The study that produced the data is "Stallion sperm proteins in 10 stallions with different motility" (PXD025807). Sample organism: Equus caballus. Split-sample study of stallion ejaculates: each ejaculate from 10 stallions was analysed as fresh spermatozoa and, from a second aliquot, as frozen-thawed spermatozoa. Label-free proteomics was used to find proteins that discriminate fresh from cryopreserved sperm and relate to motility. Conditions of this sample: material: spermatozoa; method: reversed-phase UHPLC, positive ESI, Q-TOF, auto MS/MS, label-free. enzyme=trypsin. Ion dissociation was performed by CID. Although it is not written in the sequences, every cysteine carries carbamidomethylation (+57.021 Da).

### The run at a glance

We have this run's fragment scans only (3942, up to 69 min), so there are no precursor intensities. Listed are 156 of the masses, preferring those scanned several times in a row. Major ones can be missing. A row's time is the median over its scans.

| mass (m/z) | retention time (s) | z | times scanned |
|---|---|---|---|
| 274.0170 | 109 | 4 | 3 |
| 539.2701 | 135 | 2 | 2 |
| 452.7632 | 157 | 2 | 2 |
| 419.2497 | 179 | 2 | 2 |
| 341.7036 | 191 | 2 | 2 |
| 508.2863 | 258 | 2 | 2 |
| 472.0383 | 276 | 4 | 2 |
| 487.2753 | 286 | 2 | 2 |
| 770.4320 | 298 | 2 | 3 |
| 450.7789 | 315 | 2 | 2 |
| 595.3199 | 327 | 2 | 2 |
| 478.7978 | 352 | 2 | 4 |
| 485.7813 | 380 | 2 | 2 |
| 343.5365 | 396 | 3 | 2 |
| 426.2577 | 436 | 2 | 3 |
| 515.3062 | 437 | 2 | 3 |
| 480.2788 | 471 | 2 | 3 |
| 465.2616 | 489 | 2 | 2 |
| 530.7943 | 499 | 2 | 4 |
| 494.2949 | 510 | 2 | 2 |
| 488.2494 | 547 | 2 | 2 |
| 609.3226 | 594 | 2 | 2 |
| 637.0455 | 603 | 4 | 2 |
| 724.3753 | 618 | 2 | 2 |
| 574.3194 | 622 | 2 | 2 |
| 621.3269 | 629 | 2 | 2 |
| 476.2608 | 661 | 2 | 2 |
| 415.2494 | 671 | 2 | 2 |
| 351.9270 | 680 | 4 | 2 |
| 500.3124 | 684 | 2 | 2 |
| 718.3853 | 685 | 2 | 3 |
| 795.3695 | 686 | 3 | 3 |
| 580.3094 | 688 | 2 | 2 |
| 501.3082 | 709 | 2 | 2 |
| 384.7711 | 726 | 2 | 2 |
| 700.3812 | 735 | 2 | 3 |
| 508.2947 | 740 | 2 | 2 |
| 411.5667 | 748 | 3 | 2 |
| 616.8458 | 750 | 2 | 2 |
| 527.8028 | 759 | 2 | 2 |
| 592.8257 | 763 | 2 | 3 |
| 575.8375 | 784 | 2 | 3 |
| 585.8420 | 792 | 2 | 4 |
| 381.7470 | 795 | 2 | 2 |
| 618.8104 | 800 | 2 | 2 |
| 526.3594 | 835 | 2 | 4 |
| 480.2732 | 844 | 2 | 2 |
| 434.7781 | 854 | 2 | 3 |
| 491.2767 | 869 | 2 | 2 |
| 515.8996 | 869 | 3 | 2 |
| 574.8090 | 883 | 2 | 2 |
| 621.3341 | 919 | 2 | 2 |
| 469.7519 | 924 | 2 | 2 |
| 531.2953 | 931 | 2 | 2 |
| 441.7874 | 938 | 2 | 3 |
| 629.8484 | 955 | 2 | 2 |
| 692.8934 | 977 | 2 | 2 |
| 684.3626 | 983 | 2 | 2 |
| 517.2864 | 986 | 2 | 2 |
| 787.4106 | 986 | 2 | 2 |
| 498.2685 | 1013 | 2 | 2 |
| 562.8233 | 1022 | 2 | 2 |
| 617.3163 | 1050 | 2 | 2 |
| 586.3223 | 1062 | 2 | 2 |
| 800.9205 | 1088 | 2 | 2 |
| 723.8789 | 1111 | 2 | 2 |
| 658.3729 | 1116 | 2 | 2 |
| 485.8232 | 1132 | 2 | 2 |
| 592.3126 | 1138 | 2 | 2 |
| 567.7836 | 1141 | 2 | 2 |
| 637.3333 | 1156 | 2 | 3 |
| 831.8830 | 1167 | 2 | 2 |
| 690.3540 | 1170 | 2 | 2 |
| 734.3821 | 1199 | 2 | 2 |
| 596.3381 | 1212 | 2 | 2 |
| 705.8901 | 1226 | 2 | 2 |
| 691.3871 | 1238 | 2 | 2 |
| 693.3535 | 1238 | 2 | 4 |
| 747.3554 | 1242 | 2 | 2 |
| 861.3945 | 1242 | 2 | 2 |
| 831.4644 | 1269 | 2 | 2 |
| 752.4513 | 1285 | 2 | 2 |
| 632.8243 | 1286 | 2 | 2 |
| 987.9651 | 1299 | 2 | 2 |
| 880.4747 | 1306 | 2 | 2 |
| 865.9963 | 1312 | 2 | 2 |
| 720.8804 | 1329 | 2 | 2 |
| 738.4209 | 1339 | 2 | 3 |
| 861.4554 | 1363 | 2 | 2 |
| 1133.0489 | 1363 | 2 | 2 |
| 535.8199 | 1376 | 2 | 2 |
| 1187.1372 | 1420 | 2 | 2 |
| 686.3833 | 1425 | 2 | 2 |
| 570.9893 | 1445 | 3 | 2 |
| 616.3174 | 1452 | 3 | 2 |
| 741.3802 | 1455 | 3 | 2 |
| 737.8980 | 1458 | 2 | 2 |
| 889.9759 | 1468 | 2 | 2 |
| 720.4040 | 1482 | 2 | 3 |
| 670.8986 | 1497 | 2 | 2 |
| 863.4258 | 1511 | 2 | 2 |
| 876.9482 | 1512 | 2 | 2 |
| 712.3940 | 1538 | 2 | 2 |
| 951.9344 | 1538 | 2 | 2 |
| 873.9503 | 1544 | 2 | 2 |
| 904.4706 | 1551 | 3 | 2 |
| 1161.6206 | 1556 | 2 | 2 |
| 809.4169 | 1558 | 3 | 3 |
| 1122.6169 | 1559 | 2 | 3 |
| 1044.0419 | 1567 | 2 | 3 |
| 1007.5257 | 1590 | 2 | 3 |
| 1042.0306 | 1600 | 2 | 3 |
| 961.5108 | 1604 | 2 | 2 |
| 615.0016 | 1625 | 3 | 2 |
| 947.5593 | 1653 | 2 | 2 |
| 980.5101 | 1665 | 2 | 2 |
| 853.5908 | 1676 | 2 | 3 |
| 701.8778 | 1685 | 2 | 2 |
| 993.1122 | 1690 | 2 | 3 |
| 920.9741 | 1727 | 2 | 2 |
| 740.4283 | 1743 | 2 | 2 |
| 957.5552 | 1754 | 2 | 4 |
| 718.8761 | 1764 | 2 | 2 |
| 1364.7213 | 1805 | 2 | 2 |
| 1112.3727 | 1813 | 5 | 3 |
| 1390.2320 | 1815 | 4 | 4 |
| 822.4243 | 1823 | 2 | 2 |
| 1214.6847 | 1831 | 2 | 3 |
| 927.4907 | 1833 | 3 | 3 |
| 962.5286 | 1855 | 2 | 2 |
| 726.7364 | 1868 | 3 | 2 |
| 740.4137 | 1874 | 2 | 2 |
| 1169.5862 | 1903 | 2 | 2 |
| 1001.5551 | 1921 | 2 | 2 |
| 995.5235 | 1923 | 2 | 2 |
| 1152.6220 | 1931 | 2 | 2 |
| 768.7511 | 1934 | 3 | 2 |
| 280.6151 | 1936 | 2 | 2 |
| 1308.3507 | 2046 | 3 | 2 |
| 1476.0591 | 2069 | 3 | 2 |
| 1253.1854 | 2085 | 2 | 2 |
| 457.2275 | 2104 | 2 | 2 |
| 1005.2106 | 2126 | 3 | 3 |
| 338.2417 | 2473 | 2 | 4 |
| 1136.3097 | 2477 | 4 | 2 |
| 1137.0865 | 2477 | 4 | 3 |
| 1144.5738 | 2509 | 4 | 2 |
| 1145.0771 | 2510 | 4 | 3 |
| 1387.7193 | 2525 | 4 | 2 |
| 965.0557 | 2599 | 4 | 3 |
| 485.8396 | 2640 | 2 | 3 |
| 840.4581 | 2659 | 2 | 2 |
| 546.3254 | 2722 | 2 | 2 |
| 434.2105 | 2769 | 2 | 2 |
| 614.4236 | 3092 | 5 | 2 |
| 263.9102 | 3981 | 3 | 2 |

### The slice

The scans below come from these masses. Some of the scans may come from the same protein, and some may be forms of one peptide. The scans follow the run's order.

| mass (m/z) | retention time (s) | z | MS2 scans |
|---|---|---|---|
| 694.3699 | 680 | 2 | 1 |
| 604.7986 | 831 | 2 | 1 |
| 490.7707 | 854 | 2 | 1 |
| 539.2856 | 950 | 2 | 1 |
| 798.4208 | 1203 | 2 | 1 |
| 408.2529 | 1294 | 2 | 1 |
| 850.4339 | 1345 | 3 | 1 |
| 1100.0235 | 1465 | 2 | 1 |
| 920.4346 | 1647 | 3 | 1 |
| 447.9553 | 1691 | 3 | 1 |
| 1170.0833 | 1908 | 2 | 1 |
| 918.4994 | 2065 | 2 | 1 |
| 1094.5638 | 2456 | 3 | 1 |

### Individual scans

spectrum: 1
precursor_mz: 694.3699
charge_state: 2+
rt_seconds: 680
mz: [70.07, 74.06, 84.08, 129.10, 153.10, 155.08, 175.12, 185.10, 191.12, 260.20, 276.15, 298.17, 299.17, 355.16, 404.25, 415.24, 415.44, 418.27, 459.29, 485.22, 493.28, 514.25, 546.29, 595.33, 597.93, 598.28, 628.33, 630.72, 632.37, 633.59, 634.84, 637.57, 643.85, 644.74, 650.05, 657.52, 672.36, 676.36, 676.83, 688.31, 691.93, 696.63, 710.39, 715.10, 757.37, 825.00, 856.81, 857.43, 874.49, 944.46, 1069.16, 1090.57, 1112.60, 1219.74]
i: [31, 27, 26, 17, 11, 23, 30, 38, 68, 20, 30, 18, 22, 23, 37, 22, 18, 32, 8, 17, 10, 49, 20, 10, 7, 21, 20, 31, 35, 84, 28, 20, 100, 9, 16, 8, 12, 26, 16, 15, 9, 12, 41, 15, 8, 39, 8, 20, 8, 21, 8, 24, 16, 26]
Marked peaks:
- y2 +EK, 276.15
- y3 +K, 404.25
- y9, 874.49
- y11 +TD, 1090.57
- y12 2+ +V, 595.33
- y13 2+ +P, 643.85
- b3 +TPV, 298.17
- b5 +TD, 514.25
- b8 +AAT, 757.37
- b12, 1112.60
- y1-H2O, 129.10
- y13-H2O 2+, 634.84
- imm. P, 70.07
- imm. K-NH3, 84.08
Possible identities: {"TPVTDAATGAVKEK": "highly likely"}
From: Very long-chain specific acyl-CoA dehydrogenase, mitochondrial (ACADVL, A0A3Q2H2J1)

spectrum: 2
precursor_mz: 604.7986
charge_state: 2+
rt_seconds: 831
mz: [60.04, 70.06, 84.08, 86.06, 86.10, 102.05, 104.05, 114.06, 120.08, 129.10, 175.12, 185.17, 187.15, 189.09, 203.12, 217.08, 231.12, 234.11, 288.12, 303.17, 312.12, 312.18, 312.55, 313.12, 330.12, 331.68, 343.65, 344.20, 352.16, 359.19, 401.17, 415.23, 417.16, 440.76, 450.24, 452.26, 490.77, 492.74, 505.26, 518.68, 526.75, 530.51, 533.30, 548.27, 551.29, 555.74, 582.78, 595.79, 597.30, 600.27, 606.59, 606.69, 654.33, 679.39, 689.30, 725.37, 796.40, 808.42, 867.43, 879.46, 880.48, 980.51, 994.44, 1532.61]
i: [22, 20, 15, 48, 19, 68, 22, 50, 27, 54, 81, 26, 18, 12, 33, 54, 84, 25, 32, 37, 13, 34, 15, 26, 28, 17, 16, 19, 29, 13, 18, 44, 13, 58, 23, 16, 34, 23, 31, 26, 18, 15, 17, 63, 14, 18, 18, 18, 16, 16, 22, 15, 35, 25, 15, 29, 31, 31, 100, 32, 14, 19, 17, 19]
Marked peaks:
- y1 +R, 175.12
- y2 +Q, 303.17
- y3 +F, 450.24
- y4 +T, 551.29
- y5 +K, 679.39
- y6 +E, 808.42
- y7 +A, 879.46
- y9 2+ +SE, 548.27
- b1 +[Acetyl]-A, 114.06
- b3 +SE, 330.12
- b4 +A, 401.17
- y5-NH3 2+, 331.68
- b3-H2O, 312.12
- a1, 86.06
- precursor-H2O 2+, 595.79
- internal SEA, 288.12
- internal EKT, 359.19
- internal SEAE, 417.16
- imm. S, 60.04
- imm. K-NH3, 84.08
- imm. E, 102.05
- imm. F, 120.08
Possible identities: {"[Acetyl]-ASEAEKTFQR": "almost certain"}
From: Tubulin polymerization promoting protein family member 2 (TPPP2, A0A9L0TT02)

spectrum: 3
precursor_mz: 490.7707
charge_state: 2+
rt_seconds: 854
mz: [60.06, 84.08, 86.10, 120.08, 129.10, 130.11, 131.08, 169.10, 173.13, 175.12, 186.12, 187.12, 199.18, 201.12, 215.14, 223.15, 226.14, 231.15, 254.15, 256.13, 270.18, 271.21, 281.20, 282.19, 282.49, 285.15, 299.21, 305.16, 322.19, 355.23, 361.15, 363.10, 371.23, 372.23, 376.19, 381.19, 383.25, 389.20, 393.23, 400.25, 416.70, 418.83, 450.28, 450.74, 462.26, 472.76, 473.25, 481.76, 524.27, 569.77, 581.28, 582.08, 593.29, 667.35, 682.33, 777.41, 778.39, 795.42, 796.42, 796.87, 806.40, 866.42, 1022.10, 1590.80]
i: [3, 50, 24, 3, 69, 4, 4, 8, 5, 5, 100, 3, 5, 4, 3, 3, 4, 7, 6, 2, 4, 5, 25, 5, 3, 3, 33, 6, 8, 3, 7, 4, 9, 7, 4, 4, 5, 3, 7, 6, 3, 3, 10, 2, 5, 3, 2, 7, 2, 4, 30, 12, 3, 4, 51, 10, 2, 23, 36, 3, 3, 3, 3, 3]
Marked peaks:
- y1 +R, 175.12
- y2 +F, 322.19
- y3 +A, 393.23
- y4 +M, 524.27
- y5 +G, 581.28
- y6 +T, 682.33
- y7 +L, 795.42
- y8 2+ +K, 462.26
- b2 +GK, 186.12
- b3 +L, 299.21
- b4 +T, 400.25
- y2-NH3, 305.16
- y3-NH3, 376.19
- y7-H2O, 777.41
- y7-NH3, 778.39
- b2-NH3, 169.10
- b3-H2O, 281.20
- b3-NH3, 282.19
- a3, 271.21
- imm. K-NH3, 84.08
- imm. L/I, 86.10
- imm. F, 120.08
Possible identities: {"GKLTGMAFR": "almost certain"}
From: Glyceraldehyde-3-phosphate dehydrogenase (GAPDHS, A0A3Q2LU41)

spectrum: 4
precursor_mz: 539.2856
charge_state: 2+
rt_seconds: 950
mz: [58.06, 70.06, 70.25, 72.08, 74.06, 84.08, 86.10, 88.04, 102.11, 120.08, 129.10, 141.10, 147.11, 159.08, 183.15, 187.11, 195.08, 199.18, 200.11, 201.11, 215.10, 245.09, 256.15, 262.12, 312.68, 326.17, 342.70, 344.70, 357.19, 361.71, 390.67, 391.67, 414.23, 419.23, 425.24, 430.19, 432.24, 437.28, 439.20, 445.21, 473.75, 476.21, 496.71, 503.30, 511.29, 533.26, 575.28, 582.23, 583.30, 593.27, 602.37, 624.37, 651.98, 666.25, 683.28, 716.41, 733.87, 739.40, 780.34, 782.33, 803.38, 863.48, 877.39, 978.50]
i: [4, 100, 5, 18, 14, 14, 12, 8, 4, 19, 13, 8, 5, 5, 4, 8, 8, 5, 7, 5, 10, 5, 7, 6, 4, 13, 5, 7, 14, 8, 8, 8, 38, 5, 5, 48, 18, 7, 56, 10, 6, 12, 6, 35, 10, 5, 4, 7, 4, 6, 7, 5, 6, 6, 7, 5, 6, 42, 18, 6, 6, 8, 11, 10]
Marked peaks:
- y4, 503.30
- y5 +V, 602.37
- y6 +N, 716.41
- y7 +F, 863.48
- y7 2+, 432.24
- y8 +D, 978.50
- b2 +VD, 215.10
- b4 +FN, 476.21
- b5 +V, 575.28
- b7 +PM, 803.38
- y1-H2O, 129.10
- a2, 187.11
- internal PMK, 357.19
- imm. P, 70.06
- imm. V, 72.08
- imm. K-NH3, 84.08
- imm. D, 88.04
- imm. F, 120.08
Possible identities: {"VDFNVPMKK": "highly likely"}
From: Phosphoglycerate kinase 2 (PGK2, Q8MIF7)

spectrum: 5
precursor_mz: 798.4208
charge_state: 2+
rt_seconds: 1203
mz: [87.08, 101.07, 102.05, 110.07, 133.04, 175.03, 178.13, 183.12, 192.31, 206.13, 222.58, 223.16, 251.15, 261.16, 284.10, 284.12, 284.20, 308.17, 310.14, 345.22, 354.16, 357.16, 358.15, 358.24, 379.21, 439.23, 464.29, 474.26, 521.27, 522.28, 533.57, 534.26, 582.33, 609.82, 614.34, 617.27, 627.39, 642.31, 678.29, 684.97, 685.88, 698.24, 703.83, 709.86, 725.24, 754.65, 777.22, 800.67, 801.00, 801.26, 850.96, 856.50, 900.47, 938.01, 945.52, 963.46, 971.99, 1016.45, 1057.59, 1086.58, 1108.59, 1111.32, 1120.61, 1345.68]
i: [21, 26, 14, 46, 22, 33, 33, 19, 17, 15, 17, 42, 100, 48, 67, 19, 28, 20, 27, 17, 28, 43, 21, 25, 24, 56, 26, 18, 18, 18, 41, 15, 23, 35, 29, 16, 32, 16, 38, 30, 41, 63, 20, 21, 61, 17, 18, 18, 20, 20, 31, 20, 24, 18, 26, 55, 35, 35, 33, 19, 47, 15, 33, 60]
Marked peaks:
- y3 +VAR, 345.22
- y4 +E, 474.26
- y10, 1057.59
- y13 +GAC, 1345.68
- b2 +HL, 251.15
- b3 +G, 308.17
- b4 +A, 379.21
- a2, 223.16
- imm. Q, 101.07
- imm. E, 102.05
- imm. H, 110.07
- imm. C(cam), 133.04
Possible identities: {"HLGACLTQGLAEVAR": "highly likely"}
From: DPY30 domain-containing protein 1 (DYDC1, A0A9L0RAW1)

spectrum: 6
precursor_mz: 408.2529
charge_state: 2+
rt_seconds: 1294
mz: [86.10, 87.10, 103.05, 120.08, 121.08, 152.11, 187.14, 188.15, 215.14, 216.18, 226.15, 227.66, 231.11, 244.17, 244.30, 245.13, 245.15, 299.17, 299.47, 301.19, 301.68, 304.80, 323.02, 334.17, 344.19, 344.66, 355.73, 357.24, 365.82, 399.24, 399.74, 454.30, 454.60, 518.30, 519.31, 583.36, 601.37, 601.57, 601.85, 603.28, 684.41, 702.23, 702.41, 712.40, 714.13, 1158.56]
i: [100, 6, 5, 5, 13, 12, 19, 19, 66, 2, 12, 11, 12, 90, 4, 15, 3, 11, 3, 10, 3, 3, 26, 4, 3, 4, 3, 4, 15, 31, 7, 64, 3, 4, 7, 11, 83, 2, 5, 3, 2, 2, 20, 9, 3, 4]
Marked peaks:
- y2 +PK, 244.17
- y3 +L, 357.24
- y4 +P, 454.30
- y4 2+, 227.66
- y5 +F, 601.37
- y5 2+, 301.19
- y6 +T, 702.41
- b2 +LT, 215.14
- y6-H2O, 684.41
- b3-H2O, 344.19
- a2, 187.14
- precursor-H2O 2+, 399.24
- precursor-NH3 2+, 399.74
- imm. L/I, 86.10
- imm. F, 120.08
Possible identities: {"LTFPLPK": "almost certain"}
From: Coiled-coil domain containing 136 (CCDC136, F6QKD5)

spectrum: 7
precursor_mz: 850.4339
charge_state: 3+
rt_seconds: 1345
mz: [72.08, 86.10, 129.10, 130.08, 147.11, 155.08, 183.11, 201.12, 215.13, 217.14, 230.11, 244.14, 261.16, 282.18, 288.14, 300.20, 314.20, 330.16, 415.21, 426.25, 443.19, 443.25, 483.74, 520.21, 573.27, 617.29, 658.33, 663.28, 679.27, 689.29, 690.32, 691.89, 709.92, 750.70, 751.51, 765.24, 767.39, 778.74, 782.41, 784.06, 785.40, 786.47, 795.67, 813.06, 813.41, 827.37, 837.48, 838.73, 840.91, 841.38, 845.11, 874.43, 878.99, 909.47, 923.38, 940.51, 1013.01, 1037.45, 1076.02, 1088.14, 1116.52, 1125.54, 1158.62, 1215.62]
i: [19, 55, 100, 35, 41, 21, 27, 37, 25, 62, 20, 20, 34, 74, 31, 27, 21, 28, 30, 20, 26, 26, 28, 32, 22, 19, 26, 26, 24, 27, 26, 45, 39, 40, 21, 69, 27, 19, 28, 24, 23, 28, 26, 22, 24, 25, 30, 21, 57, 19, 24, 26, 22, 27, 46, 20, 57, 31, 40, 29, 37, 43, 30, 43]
Marked peaks:
- y1 +K, 147.11
- y2 +N, 261.16
- y6, 663.28
- y8 +EM, 923.38
- y18 2+, 1076.02
- y19 2+ +V, 1125.54
- y19 3+, 750.70
- b2 +LS, 201.12
- b3 +V, 300.20
- b7, 785.40
- b12 2+, 691.89
- y1-H2O, 129.10
- y15-NH3 2+, 874.43
- b2-H2O, 183.11
- b3-H2O, 282.18
- b7-H2O, 767.39
- imm. V, 72.08
- imm. L/I, 86.10
Possible identities: {"LSVVEQEKIDKLMIEMDGTENK": "highly likely"}
From: phosphopyruvate hydratase (ENO1, A0A3Q2IEM4)

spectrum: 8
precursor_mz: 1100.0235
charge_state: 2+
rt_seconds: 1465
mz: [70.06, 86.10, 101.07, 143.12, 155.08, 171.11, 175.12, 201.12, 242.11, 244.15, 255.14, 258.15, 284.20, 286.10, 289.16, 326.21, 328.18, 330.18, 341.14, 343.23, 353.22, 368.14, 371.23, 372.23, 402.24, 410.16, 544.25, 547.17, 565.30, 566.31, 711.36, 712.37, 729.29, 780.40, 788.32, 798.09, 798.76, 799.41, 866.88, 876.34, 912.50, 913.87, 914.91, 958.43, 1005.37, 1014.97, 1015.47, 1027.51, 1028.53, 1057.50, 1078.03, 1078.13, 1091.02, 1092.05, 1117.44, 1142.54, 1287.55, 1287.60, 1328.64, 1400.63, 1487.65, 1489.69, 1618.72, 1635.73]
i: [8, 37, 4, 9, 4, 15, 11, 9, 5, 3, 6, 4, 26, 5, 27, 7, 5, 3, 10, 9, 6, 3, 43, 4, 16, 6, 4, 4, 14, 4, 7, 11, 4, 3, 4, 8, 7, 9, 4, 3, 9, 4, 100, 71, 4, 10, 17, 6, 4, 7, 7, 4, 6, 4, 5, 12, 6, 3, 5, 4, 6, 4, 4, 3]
Marked peaks:
- y1 +R, 175.12
- y2 +N, 289.16
- y3 +I, 402.24
- y4 +Y, 565.30
- y5 +F, 712.37
- y6 +S, 799.41
- y7 +L, 912.50
- y8 +D, 1027.51
- y9 +D, 1142.54
- y11 +SV, 1328.64
- y16 2+, 914.91
- y18 2+ +IS, 1014.97
- b2 +AV, 171.11
- b3 +I, 284.20
- b4 +S, 371.23
- b8, 711.36
- b10 +CS, 958.43
- b11 +V, 1057.50
- b13 +DD, 1287.55
- b14 +L, 1400.63
- b15 +S, 1487.65
- b4-H2O, 353.22
- a2, 143.12
- a4, 343.23
- precursor-H2O 2+, 1091.02
- internal PG, 155.08
- internal IS, 201.12
- internal PGGE, 341.14
- imm. P, 70.06
- imm. L/I, 86.10
- y18 2+ iso1, 1015.47
Possible identities: {"AVISPGGECSVDDLSFYINR": "almost certain"}
From: A-kinase anchoring protein 4 (AKAP4, F6Y5Z4)

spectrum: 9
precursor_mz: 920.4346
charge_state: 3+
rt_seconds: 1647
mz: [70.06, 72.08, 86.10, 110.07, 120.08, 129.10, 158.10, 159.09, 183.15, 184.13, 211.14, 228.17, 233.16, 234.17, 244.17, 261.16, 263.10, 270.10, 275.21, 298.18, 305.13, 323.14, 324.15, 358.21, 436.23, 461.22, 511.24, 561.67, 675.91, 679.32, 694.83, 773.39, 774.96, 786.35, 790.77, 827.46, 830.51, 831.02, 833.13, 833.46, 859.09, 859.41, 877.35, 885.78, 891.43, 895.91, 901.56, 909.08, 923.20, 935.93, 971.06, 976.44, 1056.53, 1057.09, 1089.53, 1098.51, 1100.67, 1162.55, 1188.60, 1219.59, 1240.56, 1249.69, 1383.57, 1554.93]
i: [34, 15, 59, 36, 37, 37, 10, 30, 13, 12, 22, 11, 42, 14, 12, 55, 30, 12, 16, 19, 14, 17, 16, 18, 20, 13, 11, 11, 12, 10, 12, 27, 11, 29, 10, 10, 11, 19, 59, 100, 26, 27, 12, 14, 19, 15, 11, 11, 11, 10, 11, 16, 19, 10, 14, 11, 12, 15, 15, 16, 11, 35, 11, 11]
Marked peaks:
- y8, 976.44
- y9 +I, 1089.53
- y10 +V, 1188.60
- y20 2+, 1162.55
- b3 +GQH, 323.14
- b4 +I, 436.23
- b14 2+, 786.35
- b17 2+ +VIS, 935.93
- y11-NH3 2+, 679.32
- b3-H2O, 305.13
- b12-NH3, 1240.56
- imm. V, 72.08
- imm. L/I, 86.10
- imm. H, 110.07
- imm. F, 120.08
- imm. W, 159.09
Possible identities: {"GQHICGASLFDAQWVISAAHCFQR": "highly likely"}
From: tryptase (LOC100067932, F6UD89)

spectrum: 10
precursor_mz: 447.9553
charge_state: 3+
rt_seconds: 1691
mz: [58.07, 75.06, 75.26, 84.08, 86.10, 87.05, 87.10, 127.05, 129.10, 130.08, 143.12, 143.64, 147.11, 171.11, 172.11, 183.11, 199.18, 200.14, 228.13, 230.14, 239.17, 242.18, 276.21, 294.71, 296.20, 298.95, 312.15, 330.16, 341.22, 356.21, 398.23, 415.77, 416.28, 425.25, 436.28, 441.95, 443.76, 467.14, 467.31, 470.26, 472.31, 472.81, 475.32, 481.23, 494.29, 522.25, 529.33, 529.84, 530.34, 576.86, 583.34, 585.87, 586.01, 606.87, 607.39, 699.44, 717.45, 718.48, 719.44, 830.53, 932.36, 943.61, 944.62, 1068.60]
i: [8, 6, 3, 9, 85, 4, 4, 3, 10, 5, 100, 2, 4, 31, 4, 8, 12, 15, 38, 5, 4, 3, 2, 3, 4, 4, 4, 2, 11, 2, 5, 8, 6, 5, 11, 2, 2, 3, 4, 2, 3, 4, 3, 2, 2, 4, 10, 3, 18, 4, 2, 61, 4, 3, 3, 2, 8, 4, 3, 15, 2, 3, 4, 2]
Marked peaks: none made
Possible identities: not identified

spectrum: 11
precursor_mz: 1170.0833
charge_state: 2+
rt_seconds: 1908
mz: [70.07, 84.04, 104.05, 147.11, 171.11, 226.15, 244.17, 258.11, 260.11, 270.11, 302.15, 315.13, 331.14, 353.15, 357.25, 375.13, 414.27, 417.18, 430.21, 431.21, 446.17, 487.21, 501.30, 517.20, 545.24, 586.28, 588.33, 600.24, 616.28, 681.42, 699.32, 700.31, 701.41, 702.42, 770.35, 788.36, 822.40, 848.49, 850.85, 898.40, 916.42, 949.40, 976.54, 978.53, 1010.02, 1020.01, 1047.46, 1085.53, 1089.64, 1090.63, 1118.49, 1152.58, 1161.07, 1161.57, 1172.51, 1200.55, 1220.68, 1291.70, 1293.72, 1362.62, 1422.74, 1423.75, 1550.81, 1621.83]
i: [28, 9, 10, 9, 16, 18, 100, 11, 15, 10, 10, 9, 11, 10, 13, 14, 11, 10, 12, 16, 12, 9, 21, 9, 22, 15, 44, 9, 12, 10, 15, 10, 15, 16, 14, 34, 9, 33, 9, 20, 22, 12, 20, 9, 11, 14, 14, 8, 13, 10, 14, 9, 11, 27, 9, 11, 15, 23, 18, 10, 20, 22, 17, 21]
Marked peaks: none made
Possible identities: unknown
Some peaks fit a peptide that may have been co-isolated: VAMQDATAQMAMLQFISSGLPK (2+), giving y1 147.11, y2 244.17, b3 302.15, y3 357.25, y4 414.27, b4 430.21, b5 545.24, y6 588.33, b6 616.28, y7 701.41, b8 788.36, y8 848.49, b9 916.42, y9 976.54, b10 1047.46, b11 1118.49, y11 1220.68, y12 1291.70, b13 1362.62, y14 1550.81

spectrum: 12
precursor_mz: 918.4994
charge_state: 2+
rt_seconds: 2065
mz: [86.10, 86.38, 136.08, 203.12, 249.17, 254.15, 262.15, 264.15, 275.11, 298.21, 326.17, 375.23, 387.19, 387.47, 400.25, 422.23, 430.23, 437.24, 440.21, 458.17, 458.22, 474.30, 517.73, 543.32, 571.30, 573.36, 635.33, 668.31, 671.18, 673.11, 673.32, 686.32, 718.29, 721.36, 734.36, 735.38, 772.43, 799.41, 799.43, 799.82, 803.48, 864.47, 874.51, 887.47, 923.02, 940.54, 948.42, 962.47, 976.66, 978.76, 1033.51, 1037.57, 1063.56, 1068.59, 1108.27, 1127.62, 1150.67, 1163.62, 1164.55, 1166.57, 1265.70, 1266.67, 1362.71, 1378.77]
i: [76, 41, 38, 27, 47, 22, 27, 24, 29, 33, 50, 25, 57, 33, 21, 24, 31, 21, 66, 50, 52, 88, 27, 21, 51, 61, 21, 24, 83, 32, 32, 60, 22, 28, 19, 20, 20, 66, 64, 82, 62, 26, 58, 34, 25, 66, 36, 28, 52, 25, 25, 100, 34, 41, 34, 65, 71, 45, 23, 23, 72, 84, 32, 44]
Marked peaks:
- y2 +SR, 262.15
- y3 +L, 375.23
- y4 +V, 474.30
- y5 +V, 573.36
- y7 +MV, 803.48
- y8 +A, 874.51
- y9 +Y, 1037.57
- y10 +L, 1150.67
- y11 +D, 1265.70
- y12 +I, 1378.77
- b4, 387.19
- b5 +A, 458.22
- b6 +I, 571.30
- b7 +D, 686.32
- b8 +L, 799.41
- b9 +Y, 962.47
- b10 +A, 1033.51
- b11 +M, 1164.55
- b13 +VV, 1362.71
- b5-H2O, 440.21
- b7-H2O, 668.31
- imm. L/I, 86.10
- imm. Y, 136.08
Possible identities: {"LADSAIDLYAMVVVLSR": "almost certain"}
From: Very long-chain specific acyl-CoA dehydrogenase, mitochondrial (ACADVL, A0A3Q2H2J1)

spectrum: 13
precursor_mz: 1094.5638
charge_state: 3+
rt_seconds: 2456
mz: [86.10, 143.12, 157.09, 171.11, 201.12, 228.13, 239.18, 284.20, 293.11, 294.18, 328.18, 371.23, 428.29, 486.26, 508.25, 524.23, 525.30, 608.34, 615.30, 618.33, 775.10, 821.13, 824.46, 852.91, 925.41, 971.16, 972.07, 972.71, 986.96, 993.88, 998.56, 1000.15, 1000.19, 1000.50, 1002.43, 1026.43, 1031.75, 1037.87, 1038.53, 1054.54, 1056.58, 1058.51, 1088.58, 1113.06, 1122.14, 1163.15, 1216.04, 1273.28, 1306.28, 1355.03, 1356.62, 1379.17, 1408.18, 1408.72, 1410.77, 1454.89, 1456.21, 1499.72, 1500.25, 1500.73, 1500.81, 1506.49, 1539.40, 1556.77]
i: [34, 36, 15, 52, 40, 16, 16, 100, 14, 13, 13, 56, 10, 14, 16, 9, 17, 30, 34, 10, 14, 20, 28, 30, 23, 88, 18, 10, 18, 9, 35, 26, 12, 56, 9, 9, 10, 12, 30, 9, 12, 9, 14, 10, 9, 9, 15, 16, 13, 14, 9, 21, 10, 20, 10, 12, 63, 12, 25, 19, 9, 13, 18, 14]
Against scan 8, this peptide measures about 1082.64 Da heavier. Recurring here: scan 8's b2, b3 and b4. Shifted by that mass, divided by the ion's charge: scan 8's y16 2+ to 1456.21 (y26 2+ here).
Marked peaks:
- y5, 618.33
- y14 2+, 824.46
- y19 2+, 1113.06
- y24 2+, 1379.17
- y26 2+ +PG, 1456.21
- y27 2+ +S, 1499.72
- y27 3+, 1000.15
- b2 +AV, 171.11
- b3 +I, 284.20
- b4 +S, 371.23
- b6 +PG, 525.30
- y9-NH3 2+, 486.26
- a2, 143.12
- imm. L/I, 86.10
Possible identities: {"AVISPGGECSVDDLSFYINRLASLVIQMAR": "about even"}
From: A-kinase anchoring protein 4 (AKAP4, F6Y5Z4), if the peptide is right

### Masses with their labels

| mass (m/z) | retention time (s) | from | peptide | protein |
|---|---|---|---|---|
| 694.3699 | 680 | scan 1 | TPVTDAATGAVKEK | ACADVL |
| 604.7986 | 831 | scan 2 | [Acetyl]-ASEAEKTFQR | TPPP2 |
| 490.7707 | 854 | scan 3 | GKLTGMAFR | GAPDHS |
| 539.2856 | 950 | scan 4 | VDFNVPMKK | PGK2 |
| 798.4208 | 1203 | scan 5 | HLGACLTQGLAEVAR | DYDC1 |
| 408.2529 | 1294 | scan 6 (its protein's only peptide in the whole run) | LTFPLPK | CCDC136 (rests on one peptide) |
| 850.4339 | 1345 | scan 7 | LSVVEQEKIDKLMIEMDGTENK | ENO1 |
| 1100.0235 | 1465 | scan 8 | AVISPGGECSVDDLSFYINR | AKAP4 |
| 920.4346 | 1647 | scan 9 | GQHICGASLFDAQWVISAAHCFQR | tryptase (F6UD89) |
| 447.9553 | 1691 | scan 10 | unlabelled | - |
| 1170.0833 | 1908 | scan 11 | unlabelled | - |
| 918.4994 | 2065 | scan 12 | LADSAIDLYAMVVVLSR | ACADVL |
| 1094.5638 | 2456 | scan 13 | AVISPGGECSVDDLSFYINRLASLVIQMAR (uncertain) | AKAP4, if the peptide is right |

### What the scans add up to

- Scans 1 and 12: 2 peptides of Very long-chain specific acyl-CoA dehydrogenase, mitochondrial (ACADVL, A0A3Q2H2J1). These scans cover residues 265-278 and 656-672 of its 743 residues.